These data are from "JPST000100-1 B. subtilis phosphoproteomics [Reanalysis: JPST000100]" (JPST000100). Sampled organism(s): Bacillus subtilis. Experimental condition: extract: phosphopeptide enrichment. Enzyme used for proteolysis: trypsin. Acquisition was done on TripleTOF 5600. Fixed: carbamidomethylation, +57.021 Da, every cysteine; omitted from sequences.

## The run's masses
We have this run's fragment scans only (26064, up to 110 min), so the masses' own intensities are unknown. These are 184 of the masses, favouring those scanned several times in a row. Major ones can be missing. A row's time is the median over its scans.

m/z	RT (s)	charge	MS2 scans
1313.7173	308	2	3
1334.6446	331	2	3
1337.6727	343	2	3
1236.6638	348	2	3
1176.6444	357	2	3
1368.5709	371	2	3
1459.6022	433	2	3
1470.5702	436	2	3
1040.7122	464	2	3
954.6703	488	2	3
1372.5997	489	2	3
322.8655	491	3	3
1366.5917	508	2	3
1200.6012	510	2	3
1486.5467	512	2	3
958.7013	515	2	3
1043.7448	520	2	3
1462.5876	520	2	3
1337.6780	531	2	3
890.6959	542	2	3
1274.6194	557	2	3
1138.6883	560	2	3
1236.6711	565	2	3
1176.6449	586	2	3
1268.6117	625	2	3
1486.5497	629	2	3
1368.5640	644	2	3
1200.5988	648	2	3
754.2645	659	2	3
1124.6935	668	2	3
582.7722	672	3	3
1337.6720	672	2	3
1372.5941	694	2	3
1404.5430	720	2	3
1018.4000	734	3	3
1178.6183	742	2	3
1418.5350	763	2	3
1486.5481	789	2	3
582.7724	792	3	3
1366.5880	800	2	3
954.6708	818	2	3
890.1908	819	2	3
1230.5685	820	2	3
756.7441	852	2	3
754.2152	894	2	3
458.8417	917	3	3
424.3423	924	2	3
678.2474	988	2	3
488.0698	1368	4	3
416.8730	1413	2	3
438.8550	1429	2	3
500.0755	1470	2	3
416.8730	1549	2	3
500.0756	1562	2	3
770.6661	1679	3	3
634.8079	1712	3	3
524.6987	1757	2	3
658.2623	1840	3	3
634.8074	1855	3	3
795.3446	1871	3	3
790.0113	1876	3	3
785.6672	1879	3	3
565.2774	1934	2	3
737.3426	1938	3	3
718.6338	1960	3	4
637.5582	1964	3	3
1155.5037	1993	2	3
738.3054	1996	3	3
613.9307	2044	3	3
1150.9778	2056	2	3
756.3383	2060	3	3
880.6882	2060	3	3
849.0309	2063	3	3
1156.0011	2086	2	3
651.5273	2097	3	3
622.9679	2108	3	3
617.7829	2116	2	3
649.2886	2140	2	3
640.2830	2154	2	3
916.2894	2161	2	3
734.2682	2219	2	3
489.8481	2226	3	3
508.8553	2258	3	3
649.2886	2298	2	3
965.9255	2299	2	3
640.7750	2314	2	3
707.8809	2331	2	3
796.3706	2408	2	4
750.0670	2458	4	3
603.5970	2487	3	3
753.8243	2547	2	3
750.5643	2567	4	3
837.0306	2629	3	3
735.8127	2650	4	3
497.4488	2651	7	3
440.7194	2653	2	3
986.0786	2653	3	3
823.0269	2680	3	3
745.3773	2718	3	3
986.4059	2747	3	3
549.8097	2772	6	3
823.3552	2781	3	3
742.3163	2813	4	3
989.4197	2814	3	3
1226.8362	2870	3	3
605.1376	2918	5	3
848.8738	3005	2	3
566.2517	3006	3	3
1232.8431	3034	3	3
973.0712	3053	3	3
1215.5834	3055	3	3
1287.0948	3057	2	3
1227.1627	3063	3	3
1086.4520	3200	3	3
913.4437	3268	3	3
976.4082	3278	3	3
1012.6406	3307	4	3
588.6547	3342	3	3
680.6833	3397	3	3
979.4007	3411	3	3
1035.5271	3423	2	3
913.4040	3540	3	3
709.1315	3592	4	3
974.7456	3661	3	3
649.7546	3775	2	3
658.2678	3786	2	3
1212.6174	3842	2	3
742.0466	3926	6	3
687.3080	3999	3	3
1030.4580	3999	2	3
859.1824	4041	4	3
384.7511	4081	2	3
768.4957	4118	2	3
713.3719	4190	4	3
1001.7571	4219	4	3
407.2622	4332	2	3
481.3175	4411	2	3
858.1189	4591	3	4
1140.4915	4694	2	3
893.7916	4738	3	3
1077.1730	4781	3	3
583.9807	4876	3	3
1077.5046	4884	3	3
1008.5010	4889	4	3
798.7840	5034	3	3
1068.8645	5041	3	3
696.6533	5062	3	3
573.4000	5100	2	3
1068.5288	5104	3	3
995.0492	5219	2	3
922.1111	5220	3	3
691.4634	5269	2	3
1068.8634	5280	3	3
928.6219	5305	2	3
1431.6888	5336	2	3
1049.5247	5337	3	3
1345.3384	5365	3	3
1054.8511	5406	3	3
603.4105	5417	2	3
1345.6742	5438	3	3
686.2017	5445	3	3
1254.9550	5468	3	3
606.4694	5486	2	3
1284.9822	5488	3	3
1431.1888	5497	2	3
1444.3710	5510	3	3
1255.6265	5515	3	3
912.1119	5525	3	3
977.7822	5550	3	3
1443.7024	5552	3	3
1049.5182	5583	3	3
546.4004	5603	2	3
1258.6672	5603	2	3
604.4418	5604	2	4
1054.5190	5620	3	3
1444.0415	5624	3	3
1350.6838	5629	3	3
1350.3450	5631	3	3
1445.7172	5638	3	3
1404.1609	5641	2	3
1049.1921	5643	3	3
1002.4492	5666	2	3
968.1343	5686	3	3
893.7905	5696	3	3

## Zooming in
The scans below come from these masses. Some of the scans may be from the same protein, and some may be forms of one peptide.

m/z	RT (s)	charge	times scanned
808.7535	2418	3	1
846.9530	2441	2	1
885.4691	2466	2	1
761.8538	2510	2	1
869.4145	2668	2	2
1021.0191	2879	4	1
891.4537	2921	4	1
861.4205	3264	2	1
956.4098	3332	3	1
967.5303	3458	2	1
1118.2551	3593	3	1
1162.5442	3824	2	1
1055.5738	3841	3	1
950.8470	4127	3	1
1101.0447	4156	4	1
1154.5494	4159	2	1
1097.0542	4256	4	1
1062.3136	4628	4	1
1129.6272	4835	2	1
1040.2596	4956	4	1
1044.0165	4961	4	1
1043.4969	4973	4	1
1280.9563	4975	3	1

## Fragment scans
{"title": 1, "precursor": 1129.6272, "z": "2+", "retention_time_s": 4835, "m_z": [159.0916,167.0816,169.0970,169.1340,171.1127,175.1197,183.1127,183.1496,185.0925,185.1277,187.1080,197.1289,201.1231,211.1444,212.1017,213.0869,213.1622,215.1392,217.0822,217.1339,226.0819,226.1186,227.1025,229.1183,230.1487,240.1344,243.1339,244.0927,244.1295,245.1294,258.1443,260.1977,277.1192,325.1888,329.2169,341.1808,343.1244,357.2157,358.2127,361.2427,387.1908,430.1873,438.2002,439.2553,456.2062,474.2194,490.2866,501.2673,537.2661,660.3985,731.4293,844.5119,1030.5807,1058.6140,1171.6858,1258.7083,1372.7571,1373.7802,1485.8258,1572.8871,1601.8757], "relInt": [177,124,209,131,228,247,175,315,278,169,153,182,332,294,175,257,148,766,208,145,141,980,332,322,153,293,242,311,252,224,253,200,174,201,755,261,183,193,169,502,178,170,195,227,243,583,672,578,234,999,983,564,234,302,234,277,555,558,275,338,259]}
Candidate peptides:
#1 VSGITDLSLNSIDVLAGIETLK (prob. 99%)
Protein: Adenylosuccinate synthetase (purA, P29726)
Assignments: 169.10 = b2-H2O | 187.11 = b2 | 226.12 = b3-H2O | 240.13 = int. SGI-H2O | 244.13 = b3 | 258.14 = int. SGI | 260.20 = y2 | 329.22 = a4 | 357.22 = b4 | 361.24 = y3 | 490.29 = y4 | 660.40 = y6 | 731.43 = y7 | 844.51 = y8 | 1058.61 = y10 | 1171.69 = y11 | 1258.71 = y12 | 1372.76 = y13 | 1485.83 = y14 | 1572.89 = y15

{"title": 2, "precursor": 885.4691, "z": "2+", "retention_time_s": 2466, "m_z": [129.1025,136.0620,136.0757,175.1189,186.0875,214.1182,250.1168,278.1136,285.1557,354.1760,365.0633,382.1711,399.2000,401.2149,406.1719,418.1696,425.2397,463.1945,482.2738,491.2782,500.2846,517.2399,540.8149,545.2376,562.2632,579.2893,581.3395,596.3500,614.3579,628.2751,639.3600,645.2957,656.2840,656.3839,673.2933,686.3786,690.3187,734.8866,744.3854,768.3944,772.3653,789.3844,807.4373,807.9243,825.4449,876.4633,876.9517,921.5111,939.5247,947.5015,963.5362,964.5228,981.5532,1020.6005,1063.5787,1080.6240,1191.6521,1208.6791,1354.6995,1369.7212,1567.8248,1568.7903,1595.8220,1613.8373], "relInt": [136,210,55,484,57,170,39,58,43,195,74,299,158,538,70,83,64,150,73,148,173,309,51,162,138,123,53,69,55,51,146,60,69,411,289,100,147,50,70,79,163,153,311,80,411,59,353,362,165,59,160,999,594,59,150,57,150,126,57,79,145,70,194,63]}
Candidate peptides:
#1 VGGANYQVPVEVRPER (prob. 99%)
Protein: Small ribosomal subunit protein uS7 (rpsG, P21469)
Assignments: 129.10 = a2 | 136.08 = imm. Y | 175.12 = y1 | 186.09 = int. AN | 214.12 = b3 | 250.12 = int. NY-CO | 278.11 = int. NY | 285.16 = b4 | 382.17 = b5-NH3 | 399.20 = b5 | 401.21 = y3 | 406.17 = int. NYQ | 425.24 = int. VPVE | 482.27 = y8-H2O²⁺ | 491.28 = y8²⁺ | 540.81 = y9²⁺ | 545.24 = b6-NH3 | 562.26 = b6 | 581.34 = int. PVEVR | 639.36 = y5-NH3 | 656.38 = y5 | 673.29 = b7-NH3 | 686.38 = y11²⁺ | 690.32 = b7 | 734.89 = y12-NH3²⁺ | 768.39 = y6-NH3 | 772.37 = b8-NH3 | 789.38 = b8 | 807.44 = y14²⁺ | 876.46 = precursor-H2O²⁺ | 876.95 = precursor-NH3²⁺ | 963.54 = y8-H2O | 964.52 = y8-NH3 | 981.55 = y8 | 1063.58 = y9-NH3 | 1080.62 = y9 | 1191.65 = y10-NH3 | 1208.68 = y10 | 1354.70 = y11-NH3 | 1369.72 = b13 | 1567.82 = a15 | 1595.82 = b15 | 1613.84 = y14

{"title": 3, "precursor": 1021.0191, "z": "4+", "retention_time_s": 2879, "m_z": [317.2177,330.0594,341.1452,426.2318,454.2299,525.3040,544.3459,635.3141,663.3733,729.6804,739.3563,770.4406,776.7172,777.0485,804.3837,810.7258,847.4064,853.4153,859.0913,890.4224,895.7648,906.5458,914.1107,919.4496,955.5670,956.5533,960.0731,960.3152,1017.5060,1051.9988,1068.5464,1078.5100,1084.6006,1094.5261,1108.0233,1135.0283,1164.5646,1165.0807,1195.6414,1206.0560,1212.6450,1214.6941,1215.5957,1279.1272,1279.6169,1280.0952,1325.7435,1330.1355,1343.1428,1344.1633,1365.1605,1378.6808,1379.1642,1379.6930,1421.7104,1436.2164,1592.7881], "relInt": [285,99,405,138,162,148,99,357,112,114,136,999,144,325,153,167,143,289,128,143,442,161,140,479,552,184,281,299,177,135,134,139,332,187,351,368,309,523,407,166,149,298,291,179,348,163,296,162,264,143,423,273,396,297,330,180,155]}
Candidate peptides:
#1 YISRDQVSEEETNHERQILTQQALQEGKPENIVAK (prob. 90%)
Protein: Elongation factor Ts (tsf, P80700)
Assignments: 317.22 = y3 | 341.15 = int. PEN | 454.23 = int. PENI | 544.35 = y5 | 635.31 = b5 | 663.37 = y12²⁺ | 770.44 = y7 | 776.72 = b19³⁺ | 777.05 = b19³⁺ iso1 | 895.76 = b22³⁺ | 919.45 = b23³⁺ | 955.57 = y9 | 1078.51 = b9 | 1084.60 = y10 | 1108.02 = b18²⁺ | 1164.56 = b19²⁺ | 1195.64 = y11-NH3 | 1212.65 = y11 | 1279.13 = b21²⁺ | 1325.74 = y12 | 1343.14 = b22²⁺ | 1378.68 = b23²⁺

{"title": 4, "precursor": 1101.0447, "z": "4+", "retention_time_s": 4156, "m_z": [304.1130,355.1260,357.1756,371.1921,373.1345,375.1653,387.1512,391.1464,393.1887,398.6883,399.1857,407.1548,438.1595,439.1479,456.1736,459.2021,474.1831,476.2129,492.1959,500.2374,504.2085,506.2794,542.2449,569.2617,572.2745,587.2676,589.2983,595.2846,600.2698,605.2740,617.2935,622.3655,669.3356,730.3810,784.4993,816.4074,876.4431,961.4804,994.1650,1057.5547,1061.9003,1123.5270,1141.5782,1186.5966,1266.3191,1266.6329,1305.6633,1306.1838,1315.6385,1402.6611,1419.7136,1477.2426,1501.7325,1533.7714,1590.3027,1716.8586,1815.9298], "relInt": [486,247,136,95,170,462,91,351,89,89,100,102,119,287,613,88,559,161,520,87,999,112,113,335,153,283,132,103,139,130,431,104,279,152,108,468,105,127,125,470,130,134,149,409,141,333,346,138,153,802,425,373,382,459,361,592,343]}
Candidate peptides:
#1 STSDTIPYNEILNDNISLEHEAKVSKVSEEQLFYLMSR with an M+1 precursor (prob. 55%)
#2 STSDTIPYN[Deamidated]EILNDNISLEHEAKVSKVSEEQLFYLMSR (prob. 20%)
#3 STSDTIPYNEILNDN[Deamidated]ISLEHEAKVSKVSEEQLFYLMSR (prob. 10%)
Deamidation and a 13C precursor both add about 1 Da.
Protein: Iron-sulfur cluster assembly protein SufB (sufB, O32162)
Assignments for the first candidate: 304.11 = int. TSD | 357.18 = int. NEI | 371.19 = int. EQL | 373.13 = b4-H2O | 375.17 = int. PYN | 387.15 = int. EEQ | 391.15 = b4 | 393.19 = y3 | 407.15 = int. YNE | 474.18 = b5-H2O | 492.20 = b5 | 500.24 = int. EEQL | 504.21 = int. PYNE | 506.28 = y4 | 587.27 = b6-H2O | 605.27 = b6 | 617.29 = int. PYNEI | 669.34 = y5 | 730.38 = int. PYNEIL | 816.41 = y6 | 1057.55 = y8 | 1186.60 = y9 | 1305.66 = y22²⁺ | 1315.64 = y10 | 1402.66 = y11 | 1501.73 = y12 | 1533.77 = y26²⁺ | 1590.30 = y27²⁺ | 1716.86 = y14 | 1815.93 = y15

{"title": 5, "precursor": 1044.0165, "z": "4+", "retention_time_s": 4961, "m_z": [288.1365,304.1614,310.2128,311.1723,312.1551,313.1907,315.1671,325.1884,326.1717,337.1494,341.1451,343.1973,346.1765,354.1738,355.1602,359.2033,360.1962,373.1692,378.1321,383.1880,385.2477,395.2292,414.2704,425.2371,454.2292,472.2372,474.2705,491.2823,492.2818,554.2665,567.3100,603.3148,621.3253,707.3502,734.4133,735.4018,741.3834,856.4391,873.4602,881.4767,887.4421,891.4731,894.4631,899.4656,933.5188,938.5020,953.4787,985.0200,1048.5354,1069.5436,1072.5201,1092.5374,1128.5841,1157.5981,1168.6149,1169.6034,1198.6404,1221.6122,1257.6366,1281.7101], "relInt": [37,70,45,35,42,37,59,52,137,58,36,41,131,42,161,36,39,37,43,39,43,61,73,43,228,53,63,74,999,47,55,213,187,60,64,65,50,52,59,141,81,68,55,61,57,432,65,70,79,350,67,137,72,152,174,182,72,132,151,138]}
Candidate peptides:
#1 VSKVSEEQLFYLMSRGISEEEATEM[Oxidation]IVMGFIEPFTK with an M+2 precursor (prob. 75%)
#2 VSKVSEEQLFYLM[Oxidation]SRGISEEEATEMIVMGFIEPFTK with an M+2 precursor (prob. 10%)
Too few site-determining ions to place the modification firmly.
Protein: Iron-sulfur cluster assembly protein SufB (sufB, O32162)
Assignments for the first candidate: 288.14 = int. VMG | 346.18 = int. PFT | 360.20 = int. M[Oxidation]IV | 378.13 = int. TEM[Oxidation] | 395.23 = y3 | 414.27 = b4 | 474.27 = y4-H2O | 492.28 = y4 | 603.31 = y5-H2O | 621.33 = y5 | 734.41 = y6 | 741.38 = b7-H2O | 856.44 = y15-H2O²⁺ | 881.48 = y7 | 887.44 = b8 | 899.47 = b15²⁺ | 938.50 = y8 | 1069.54 = y9 | 1092.54 = b19²⁺ | 1168.61 = y10 | 1221.61 = b21²⁺ | 1281.71 = y11

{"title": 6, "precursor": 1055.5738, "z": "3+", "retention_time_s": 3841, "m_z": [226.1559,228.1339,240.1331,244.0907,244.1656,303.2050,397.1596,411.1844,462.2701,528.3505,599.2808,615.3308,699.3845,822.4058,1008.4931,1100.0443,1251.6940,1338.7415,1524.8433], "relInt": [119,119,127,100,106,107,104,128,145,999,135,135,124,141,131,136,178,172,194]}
Candidate peptides:
#1 VIPPTDNKFAALNSAVWSGGSFIYVPKGVK with an M+2 precursor (prob. 55%)
Protein: Iron-sulfur cluster assembly protein SufB (sufB, O32162), if the peptide is right
Assignments: 226.16 = int. PK | 228.13 = int. LN | 303.21 = y3 | 411.18 = int. PPTD | 528.35 = y5 | 1251.69 = y12 | 1338.74 = y13 | 1524.84 = y14

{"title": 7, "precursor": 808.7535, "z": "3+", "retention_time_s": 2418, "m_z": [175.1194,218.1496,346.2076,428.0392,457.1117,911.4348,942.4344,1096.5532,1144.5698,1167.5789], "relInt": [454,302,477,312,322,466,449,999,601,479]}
Candidate peptides:
#1 GEGARGMTLSIALAGKGQHQDAGAK (prob. 90%)
Protein: Iron-sulfur cluster assembly protein SufB (sufB, O32162)
Assignments: 218.15 = y2 | 346.21 = y4 | 911.43 = y9 | 942.43 = b10-H2O | 1096.55 = y11 | 1144.57 = b12 | 1167.58 = y12

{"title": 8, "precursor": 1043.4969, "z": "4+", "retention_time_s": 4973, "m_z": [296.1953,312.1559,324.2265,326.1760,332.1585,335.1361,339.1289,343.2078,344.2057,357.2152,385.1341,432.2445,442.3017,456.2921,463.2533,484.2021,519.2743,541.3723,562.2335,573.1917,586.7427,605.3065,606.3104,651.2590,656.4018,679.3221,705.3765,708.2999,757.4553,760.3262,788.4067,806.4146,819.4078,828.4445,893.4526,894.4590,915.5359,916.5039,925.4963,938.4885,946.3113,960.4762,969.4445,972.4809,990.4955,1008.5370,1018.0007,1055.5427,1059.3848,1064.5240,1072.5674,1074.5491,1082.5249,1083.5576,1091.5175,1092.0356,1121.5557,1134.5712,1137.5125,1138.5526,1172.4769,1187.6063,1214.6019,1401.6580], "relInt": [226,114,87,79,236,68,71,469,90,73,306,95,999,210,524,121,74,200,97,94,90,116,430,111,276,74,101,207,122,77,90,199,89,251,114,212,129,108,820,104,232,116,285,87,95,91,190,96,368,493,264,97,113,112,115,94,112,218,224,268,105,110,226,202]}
Candidate peptides:
#1 GALPFMADLIKHIDTYLEMDFMDVSSYGNSTVSSGEVK with an M+3 precursor (prob. 60%)
Protein: Hypoxanthine-guanine phosphoribosyltransferase (hprT, P37472), if the peptide is right
Assignments: 357.22 = y3-H2O | 432.24 = y4 | 519.27 = y5 | 606.31 = y6 | 705.38 = y7 | 788.41 = y8-H2O | 806.41 = y8 | 893.45 = y9 | 894.46 = y9 iso1 | 1064.52 = y11 | 1401.66 = y14

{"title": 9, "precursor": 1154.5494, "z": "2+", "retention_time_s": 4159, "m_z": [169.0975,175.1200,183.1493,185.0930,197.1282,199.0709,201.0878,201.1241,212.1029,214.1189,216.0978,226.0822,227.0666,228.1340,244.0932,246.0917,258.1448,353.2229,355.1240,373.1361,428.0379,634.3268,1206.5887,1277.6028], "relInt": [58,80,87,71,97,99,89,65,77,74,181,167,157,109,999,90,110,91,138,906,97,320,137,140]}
Candidate peptides:
#1 NEEIGVGFNAATGEWVNMIEK (prob. 90%)
Protein: Chaperonin GroEL (groEL, P28598)
Assignments: 214.12 = int. VN | 216.10 = a2 | 226.08 = b2-H2O | 227.07 = b2-NH3 | 244.09 = b2 | 246.09 = int. NM | 258.14 = y2-H2O | 355.12 = b3-H2O | 373.14 = b3 | 634.33 = y5 | 1206.59 = y10 | 1277.60 = y11

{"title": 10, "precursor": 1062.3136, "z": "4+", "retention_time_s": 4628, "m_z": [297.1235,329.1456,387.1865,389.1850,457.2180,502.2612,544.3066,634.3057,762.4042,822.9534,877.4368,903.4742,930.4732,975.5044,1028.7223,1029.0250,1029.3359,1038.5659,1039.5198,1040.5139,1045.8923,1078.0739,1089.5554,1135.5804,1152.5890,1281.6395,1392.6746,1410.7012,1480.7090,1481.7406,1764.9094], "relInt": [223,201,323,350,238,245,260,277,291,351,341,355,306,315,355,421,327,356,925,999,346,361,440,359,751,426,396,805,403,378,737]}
Candidate peptides:
#1 LM[Oxidation]QSGEIINLILRDEAIHGVYVGLLAQEIYNKQTEEK with an M+2 precursor (prob. 50%)
#2 LM[Oxidation]QSGEIIN[Deamidated]LILRDEAIHGVYVGLLAQEIYNKQTEEK with an M+1 precursor (prob. 5%)
Deamidation and a 13C precursor both add about 1 Da.
Protein: Ribonucleoside-diphosphate reductase subunit beta (nrdF, P50621), if the peptide is right
Assignments for the first candidate: 329.15 = int. AQE | 387.19 = y3-H2O | 389.19 = b3 | 457.22 = int. HGVY | 634.31 = y5 | 762.40 = y6 | 1039.52 = y8 | 1040.51 = y8 iso1 | 1135.58 = y9-NH3 | 1152.59 = y9 | 1281.64 = y10 | 1392.67 = y11-NH3 | 1480.71 = y12

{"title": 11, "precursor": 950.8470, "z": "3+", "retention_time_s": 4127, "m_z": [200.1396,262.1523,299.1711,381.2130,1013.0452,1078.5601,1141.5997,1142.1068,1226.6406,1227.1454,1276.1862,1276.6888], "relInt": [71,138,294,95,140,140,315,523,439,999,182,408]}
Candidate peptides:
#1 GQIVGLGAEGYKLAVRYLLSQQGGESR with an M+1 precursor (prob. 60%)
Protein: 3-dehydroquinate dehydratase (yqhS, P54517), if the peptide is right
Assignments: 262.15 = y2 | 299.17 = b3 | 381.21 = b4-NH3 | 1013.05 = y18²⁺ | 1141.60 = y21²⁺ | 1142.11 = y21²⁺ iso1 | 1226.64 = y23²⁺ | 1227.15 = y23²⁺ iso1 | 1276.19 = y24²⁺ | 1276.69 = y24²⁺ iso1

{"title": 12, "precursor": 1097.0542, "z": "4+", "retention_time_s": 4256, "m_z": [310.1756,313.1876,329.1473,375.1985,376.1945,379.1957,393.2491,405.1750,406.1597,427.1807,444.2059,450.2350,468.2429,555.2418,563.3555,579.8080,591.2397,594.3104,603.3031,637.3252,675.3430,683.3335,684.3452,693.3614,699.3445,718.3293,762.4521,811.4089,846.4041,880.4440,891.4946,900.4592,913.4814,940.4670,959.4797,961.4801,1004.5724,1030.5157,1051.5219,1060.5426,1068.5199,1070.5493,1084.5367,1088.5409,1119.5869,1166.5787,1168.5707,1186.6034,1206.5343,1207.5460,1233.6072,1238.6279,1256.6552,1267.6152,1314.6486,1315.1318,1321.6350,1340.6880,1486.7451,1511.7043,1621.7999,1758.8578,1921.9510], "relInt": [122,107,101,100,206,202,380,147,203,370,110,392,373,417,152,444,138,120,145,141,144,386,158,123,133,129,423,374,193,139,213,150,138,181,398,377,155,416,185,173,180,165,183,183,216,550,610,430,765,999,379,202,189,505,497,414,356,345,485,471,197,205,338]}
Candidate peptides:
#1 LGIPEAEQKYLAGVSAQYESEVVYHNMKEDLEAQGIVFK with an M+2 precursor (prob. 80%)
Protein: Iron-sulfur cluster assembly protein SufB (sufB, O32162), if the peptide is right
Assignments: 329.15 = int. AEQ | 393.25 = y3 | 427.18 = int. PEAE | 555.24 = int. PEAEQ | 563.36 = y5 | 683.33 = int. PEAEQK | 762.45 = y7 | 811.41 = y14²⁺ | 891.49 = y8 | 959.48 = b26³⁺ | 961.48 = y16²⁺ | 1004.57 = y9 | 1051.52 = y18-H2O²⁺ | 1060.54 = y18²⁺ | 1119.59 = y10 | 1168.57 = y20²⁺ | 1314.65 = y22²⁺ | 1621.80 = y14 | 1758.86 = y15 | 1921.95 = y16

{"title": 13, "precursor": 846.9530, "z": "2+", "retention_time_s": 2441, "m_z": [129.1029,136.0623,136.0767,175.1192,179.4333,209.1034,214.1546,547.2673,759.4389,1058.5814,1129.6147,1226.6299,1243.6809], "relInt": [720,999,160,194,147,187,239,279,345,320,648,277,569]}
Candidate peptides:
#1 QIAHNAGLEGSVIVER (prob. 90%)
Protein: Chaperonin GroEL (groEL, P28598)
Assignments: 175.12 = y1 | 209.10 = int. AH | 214.15 = a2 | 547.27 = b5-NH3 | 759.44 = y7 | 1058.58 = y10 | 1129.61 = y11 | 1226.63 = y12-NH3 | 1243.68 = y12

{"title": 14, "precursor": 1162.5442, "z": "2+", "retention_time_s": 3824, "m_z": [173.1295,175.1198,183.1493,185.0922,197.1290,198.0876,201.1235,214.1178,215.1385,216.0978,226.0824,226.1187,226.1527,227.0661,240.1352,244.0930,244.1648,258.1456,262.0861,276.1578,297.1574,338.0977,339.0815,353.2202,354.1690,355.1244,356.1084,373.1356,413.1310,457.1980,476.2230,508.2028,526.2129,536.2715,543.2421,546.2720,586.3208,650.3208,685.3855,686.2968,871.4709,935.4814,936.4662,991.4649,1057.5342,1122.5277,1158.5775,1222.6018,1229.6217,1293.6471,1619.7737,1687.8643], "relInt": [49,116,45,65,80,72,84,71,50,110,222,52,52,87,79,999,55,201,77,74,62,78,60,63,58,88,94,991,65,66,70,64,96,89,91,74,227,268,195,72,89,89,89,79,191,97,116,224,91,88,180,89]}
Relative to scan 9, this peptide measures about 15.99 Da heavier. Shared peaks include scan 9's b2 and b3. Moved by the same mass: that scan's y5 to 650.32.
Candidate peptides:
#1 NEEIGVGFNAATGEWVNM[Oxidation]IEK (prob. 90%)
Protein: Chaperonin GroEL (groEL, P28598)
Assignments: 214.12 = int. VN | 216.10 = a2 | 226.08 = b2-H2O | 227.07 = b2-NH3 | 244.09 = b2 | 258.15 = y2-H2O | 262.09 = int. NM[Oxidation] | 276.16 = y2 | 355.12 = b3-H2O | 356.11 = b3-NH3 | 373.14 = b3 | 526.21 = b5-NH3 | 536.27 = y4 | 543.24 = b5 | 586.32 = y5-CH4SO | 650.32 = y5 | 685.39 = y6-CH4SO | 871.47 = y7-CH4SO | 935.48 = y7 | 1057.53 = y9-CH4SO | 1158.58 = y10-CH4SO | 1229.62 = y11-CH4SO

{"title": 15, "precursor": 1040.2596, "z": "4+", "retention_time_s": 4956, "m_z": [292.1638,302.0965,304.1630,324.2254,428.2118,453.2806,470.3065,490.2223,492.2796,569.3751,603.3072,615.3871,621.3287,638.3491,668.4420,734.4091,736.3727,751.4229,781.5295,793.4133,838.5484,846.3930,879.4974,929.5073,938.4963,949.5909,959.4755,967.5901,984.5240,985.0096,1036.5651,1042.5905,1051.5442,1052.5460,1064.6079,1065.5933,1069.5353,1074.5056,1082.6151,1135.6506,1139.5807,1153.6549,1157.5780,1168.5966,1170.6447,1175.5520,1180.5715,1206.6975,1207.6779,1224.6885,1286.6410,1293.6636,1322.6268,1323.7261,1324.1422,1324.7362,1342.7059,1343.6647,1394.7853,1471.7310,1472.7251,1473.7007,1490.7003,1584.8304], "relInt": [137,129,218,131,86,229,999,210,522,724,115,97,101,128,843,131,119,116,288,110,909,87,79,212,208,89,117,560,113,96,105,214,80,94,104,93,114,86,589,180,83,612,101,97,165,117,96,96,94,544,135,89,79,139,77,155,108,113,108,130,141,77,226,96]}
Candidate peptides:
#1 VSKVSEEQ[Deamidated]LFYLMSRGISEEEATEMIVMGFIEPFTK with an M+2 precursor (prob. 50%)
#2 VSKVSEEQLFYLMSRGISEEEATEMIVMGFIEPFTK with an M+3 precursor (prob. 10%)
Deamidation and a 13C precursor both add about 1 Da.
Protein: Iron-sulfur cluster assembly protein SufB (sufB, O32162), if the peptide is right
Assignments for the first candidate: 492.28 = y4 | 603.31 = y5-H2O | 621.33 = y5 | 734.41 = y6 | 938.50 = y8 | 985.01 = b17²⁺ | 1051.54 = y9-H2O | 1052.55 = y9-H2O iso1 | 1069.54 = y9 | 1157.58 = b20²⁺ | 1168.60 = y10

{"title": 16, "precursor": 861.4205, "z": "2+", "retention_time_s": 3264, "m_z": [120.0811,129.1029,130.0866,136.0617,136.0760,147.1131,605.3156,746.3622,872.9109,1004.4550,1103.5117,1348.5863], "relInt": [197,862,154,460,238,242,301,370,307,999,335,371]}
Candidate peptides:
#1 RQENFAEEVMNQVK (prob. 90%)
Protein: Elongation factor Ts (tsf, P80700)
Assignments: 120.08 = imm. F | 129.10 = y1-H2O | 130.09 = y1-NH3 | 147.11 = y1 | 746.36 = b6 | 1004.46 = b8 | 1103.51 = b9 | 1348.59 = b11

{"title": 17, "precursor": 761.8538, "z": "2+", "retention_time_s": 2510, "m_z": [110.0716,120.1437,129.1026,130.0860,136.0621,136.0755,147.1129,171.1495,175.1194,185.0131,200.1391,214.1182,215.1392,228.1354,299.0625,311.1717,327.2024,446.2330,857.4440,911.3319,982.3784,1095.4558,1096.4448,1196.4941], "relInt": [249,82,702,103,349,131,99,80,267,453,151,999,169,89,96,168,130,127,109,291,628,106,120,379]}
Candidate peptides:
#1 VNITLACTECGER (prob. 99%)
Protein: Large ribosomal subunit protein bL33A (rpmGA, P56849)
Assignments: 175.12 = y1 | 200.14 = int. NI-CO | 214.12 = b2 | 215.14 = int. IT | 228.14 = int. NI | 327.20 = b3 | 911.33 = y7 | 982.38 = y8 | 1095.46 = y9 | 1196.49 = y10

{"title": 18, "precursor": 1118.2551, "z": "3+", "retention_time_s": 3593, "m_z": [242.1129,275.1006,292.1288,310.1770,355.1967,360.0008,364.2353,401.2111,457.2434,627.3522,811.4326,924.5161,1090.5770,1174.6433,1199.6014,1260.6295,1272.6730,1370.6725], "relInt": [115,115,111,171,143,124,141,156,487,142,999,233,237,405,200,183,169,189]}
Candidate peptides:
#1 YQGGNNAGHTIKFDGITYKLHLIPSGIFYK (prob. 60%)
Protein: Adenylosuccinate synthetase (purA, P29726), if the peptide is right
Assignments: 242.11 = int. PSG | 275.10 = b2-NH3 | 292.13 = b2 | 310.18 = y2 | 355.20 = int. IPSG | 364.24 = int. LHL | 457.24 = y3 | 627.35 = y5 | 811.43 = y7 | 924.52 = y8

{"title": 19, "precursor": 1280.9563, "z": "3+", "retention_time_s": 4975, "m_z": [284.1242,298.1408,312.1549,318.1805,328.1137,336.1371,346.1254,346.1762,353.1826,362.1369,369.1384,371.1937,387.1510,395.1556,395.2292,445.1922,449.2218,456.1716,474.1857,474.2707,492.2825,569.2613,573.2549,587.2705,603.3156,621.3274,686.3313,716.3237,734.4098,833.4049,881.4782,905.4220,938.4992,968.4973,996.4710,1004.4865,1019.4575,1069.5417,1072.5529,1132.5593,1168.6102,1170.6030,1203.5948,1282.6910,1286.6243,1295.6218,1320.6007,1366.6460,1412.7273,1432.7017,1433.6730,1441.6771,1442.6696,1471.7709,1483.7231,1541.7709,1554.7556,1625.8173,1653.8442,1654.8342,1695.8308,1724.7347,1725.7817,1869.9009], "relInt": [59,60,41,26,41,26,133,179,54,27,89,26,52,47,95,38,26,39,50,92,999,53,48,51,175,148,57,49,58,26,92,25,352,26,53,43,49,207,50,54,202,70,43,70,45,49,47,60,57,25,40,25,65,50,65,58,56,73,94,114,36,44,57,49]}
Candidate peptides:
#1 VSEEQLFYLMSRGISEEEATEMIVMGFIEPFTK (prob. 99%)
Protein: Iron-sulfur cluster assembly protein SufB (sufB, O32162)
Assignments: 298.14 = b3-H2O | 318.18 = int. GFI | 328.11 = int. SEE-H2O | 336.14 = int. MGF | 346.13 = int. SEE | 346.18 = int. PFT | 353.18 = int. EQL-H2O | 362.14 = int. TEM | 369.14 = int. EEQ-H2O | 371.19 = int. EQL | 387.15 = int. EEQ | 395.23 = y3 | 445.19 = b4 | 449.22 = int. MGFI | 474.19 = int. SEEQ | 474.27 = y4-H2O | 492.28 = y4 | 573.25 = b5 | 603.32 = y5-H2O | 621.33 = y5 | 686.33 = b6 | 734.41 = y6 | 833.40 = b7 | 881.48 = y7 | 938.50 = y8 | 996.47 = b8 | 1069.54 = y9 | 1168.61 = y10 | 1366.65 = y24²⁺ | 1412.73 = y12 | 1483.72 = b12 | 1541.77 = y13 | 1625.82 = y14-NH3 | 1653.84 = b14 | 1654.83 = b14 iso1 | 1695.83 = y15-H2O | 1869.90 = b16

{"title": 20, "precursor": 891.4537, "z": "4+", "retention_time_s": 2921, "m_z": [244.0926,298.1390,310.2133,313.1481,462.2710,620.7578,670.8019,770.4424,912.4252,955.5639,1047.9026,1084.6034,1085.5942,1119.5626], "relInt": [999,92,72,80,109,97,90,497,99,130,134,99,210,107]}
Candidate peptides:
#1 DQVSEEETNHERQILTQQALQEGKPENIVAK with an M+1 precursor (prob. 55%)
Protein: Elongation factor Ts (tsf, P80700), if the peptide is right
Assignments: 244.09 = b2 | 770.44 = y7 | 955.56 = y9 | 1084.60 = y10

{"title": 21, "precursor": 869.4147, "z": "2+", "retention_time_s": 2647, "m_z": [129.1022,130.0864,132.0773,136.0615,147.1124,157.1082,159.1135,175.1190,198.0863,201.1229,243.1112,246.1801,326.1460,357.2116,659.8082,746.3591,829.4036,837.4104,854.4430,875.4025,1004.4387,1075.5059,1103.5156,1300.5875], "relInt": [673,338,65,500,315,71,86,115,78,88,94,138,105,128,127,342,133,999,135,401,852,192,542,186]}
Compared with scan 16, the neutral mass is about 15.99 Da heavier. Recurring here: that scan's b6, b8, b9 and y1.
Candidate peptides:
#1 RQENFAEEVM[Oxidation]NQVK (prob. 90%)
Protein: Elongation factor Ts (tsf, P80700)
Assignments: 129.10 = y1-H2O | 130.09 = y1-NH3 | 147.11 = y1 | 246.18 = y2 | 357.21 = y3-NH3 | 746.36 = b6 | 837.41 = precursor-CH4SO²⁺ | 875.40 = b7 | 1004.44 = b8 | 1103.52 = b9 | 1300.59 = b11-CH4SO

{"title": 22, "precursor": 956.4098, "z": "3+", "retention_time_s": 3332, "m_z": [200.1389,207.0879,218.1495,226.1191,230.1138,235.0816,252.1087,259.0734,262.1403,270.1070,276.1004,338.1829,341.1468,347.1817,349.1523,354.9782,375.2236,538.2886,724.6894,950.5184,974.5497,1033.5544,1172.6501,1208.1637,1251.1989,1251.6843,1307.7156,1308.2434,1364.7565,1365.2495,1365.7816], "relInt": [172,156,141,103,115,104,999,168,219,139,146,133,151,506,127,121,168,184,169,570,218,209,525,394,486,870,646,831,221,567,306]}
Candidate peptides: no confident match

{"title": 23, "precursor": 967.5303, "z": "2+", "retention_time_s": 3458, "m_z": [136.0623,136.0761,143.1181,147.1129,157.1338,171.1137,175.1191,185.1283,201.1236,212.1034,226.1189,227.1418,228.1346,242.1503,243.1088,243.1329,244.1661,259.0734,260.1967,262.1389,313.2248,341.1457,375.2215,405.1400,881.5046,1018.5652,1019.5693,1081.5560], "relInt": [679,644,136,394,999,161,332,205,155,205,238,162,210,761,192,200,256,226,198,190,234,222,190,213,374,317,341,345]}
Candidate peptides:
#1 AIGVSNFQVHHLEELLK (prob. 90%)
Protein: Glyoxal reductase (yvgN, O32210)
Assignments: 147.11 = y1 | 157.13 = a2 | 185.13 = b2 | 242.15 = b3 | 260.20 = y2 | 881.50 = y7 | 1018.57 = y8 | 1019.57 = y8 iso1

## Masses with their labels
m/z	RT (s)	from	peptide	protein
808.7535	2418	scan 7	GEGARGMTLSIALAGKGQHQDAGAK	sufB
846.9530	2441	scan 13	QIAHNAGLEGSVIVER	groEL
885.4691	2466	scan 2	VGGANYQVPVEVRPER	rpsG
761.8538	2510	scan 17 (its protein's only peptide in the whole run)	VNITLACTECGER	rpmGA (rests on one peptide)
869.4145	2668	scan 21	RQENFAEEVM[Oxidation]NQVK	tsf
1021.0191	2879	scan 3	YISRDQVSEEETNHERQILTQQALQEGKPENIVAK	tsf
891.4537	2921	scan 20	DQVSEEETNHERQILTQQALQEGKPENIVAK with an M+1 precursor (uncertain)	tsf, if the peptide is right
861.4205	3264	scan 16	RQENFAEEVMNQVK	tsf
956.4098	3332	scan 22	unassigned	-
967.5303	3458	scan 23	AIGVSNFQVHHLEELLK	yvgN
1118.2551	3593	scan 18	YQGGNNAGHTIKFDGITYKLHLIPSGIFYK (uncertain)	purA, if the peptide is right
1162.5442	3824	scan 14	NEEIGVGFNAATGEWVNM[Oxidation]IEK	groEL
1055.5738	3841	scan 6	VIPPTDNKFAALNSAVWSGGSFIYVPKGVK with an M+2 precursor (uncertain)	sufB, if the peptide is right
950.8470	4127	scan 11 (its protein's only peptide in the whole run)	GQIVGLGAEGYKLAVRYLLSQQGGESR with an M+1 precursor (uncertain)	yqhS, if the peptide is right (rests on one peptide)
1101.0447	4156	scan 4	STSDTIPYNEILNDNISLEHEAKVSKVSEEQLFYLMSR with an M+1 precursor (uncertain)	sufB
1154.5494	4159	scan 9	NEEIGVGFNAATGEWVNMIEK	groEL
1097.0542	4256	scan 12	LGIPEAEQKYLAGVSAQYESEVVYHNMKEDLEAQGIVFK with an M+2 precursor (uncertain)	sufB, if the peptide is right
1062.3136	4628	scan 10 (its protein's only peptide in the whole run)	LM[Oxidation]QSGEIINLILRDEAIHGVYVGLLAQEIYNKQTEEK with an M+2 precursor (only a guess)	nrdF, if the peptide is right (rests on one peptide)
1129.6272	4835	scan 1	VSGITDLSLNSIDVLAGIETLK	purA
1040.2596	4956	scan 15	VSKVSEEQ[Deamidated]LFYLMSRGISEEEATEMIVMGFIEPFTK with an M+2 precursor (uncertain)	sufB, if the peptide is right
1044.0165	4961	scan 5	VSKVSEEQLFYLMSRGISEEEATEM[Oxidation]IVMGFIEPFTK with an M+2 precursor (site uncertain)	sufB
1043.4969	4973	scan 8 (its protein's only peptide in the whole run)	GALPFMADLIKHIDTYLEMDFMDVSSYGNSTVSSGEVK with an M+3 precursor (uncertain)	hprT, if the peptide is right (rests on one peptide)
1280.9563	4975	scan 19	VSEEQLFYLMSRGISEEEATEMIVMGFIEPFTK	sufB

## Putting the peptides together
- Scans 3, 16 and 21: 2 peptides of Elongation factor Ts (tsf, P80700). These scans cover residues 191-225 and 279-292 of its 293 residues. Scan 20 may belong here too.
- Scans 4, 5, 7 and 19: 4 peptides of Iron-sulfur cluster assembly protein SufB (sufB, O32162). These scans cover residues 306-330 and 384-442 of its 465 residues. Scans 6, 12 and 15 may belong here too.
- Scans 9, 13 and 14: 2 peptides of Chaperonin GroEL (groEL, P28598). These scans cover residues 450-465 and 468-488 of its 544 residues.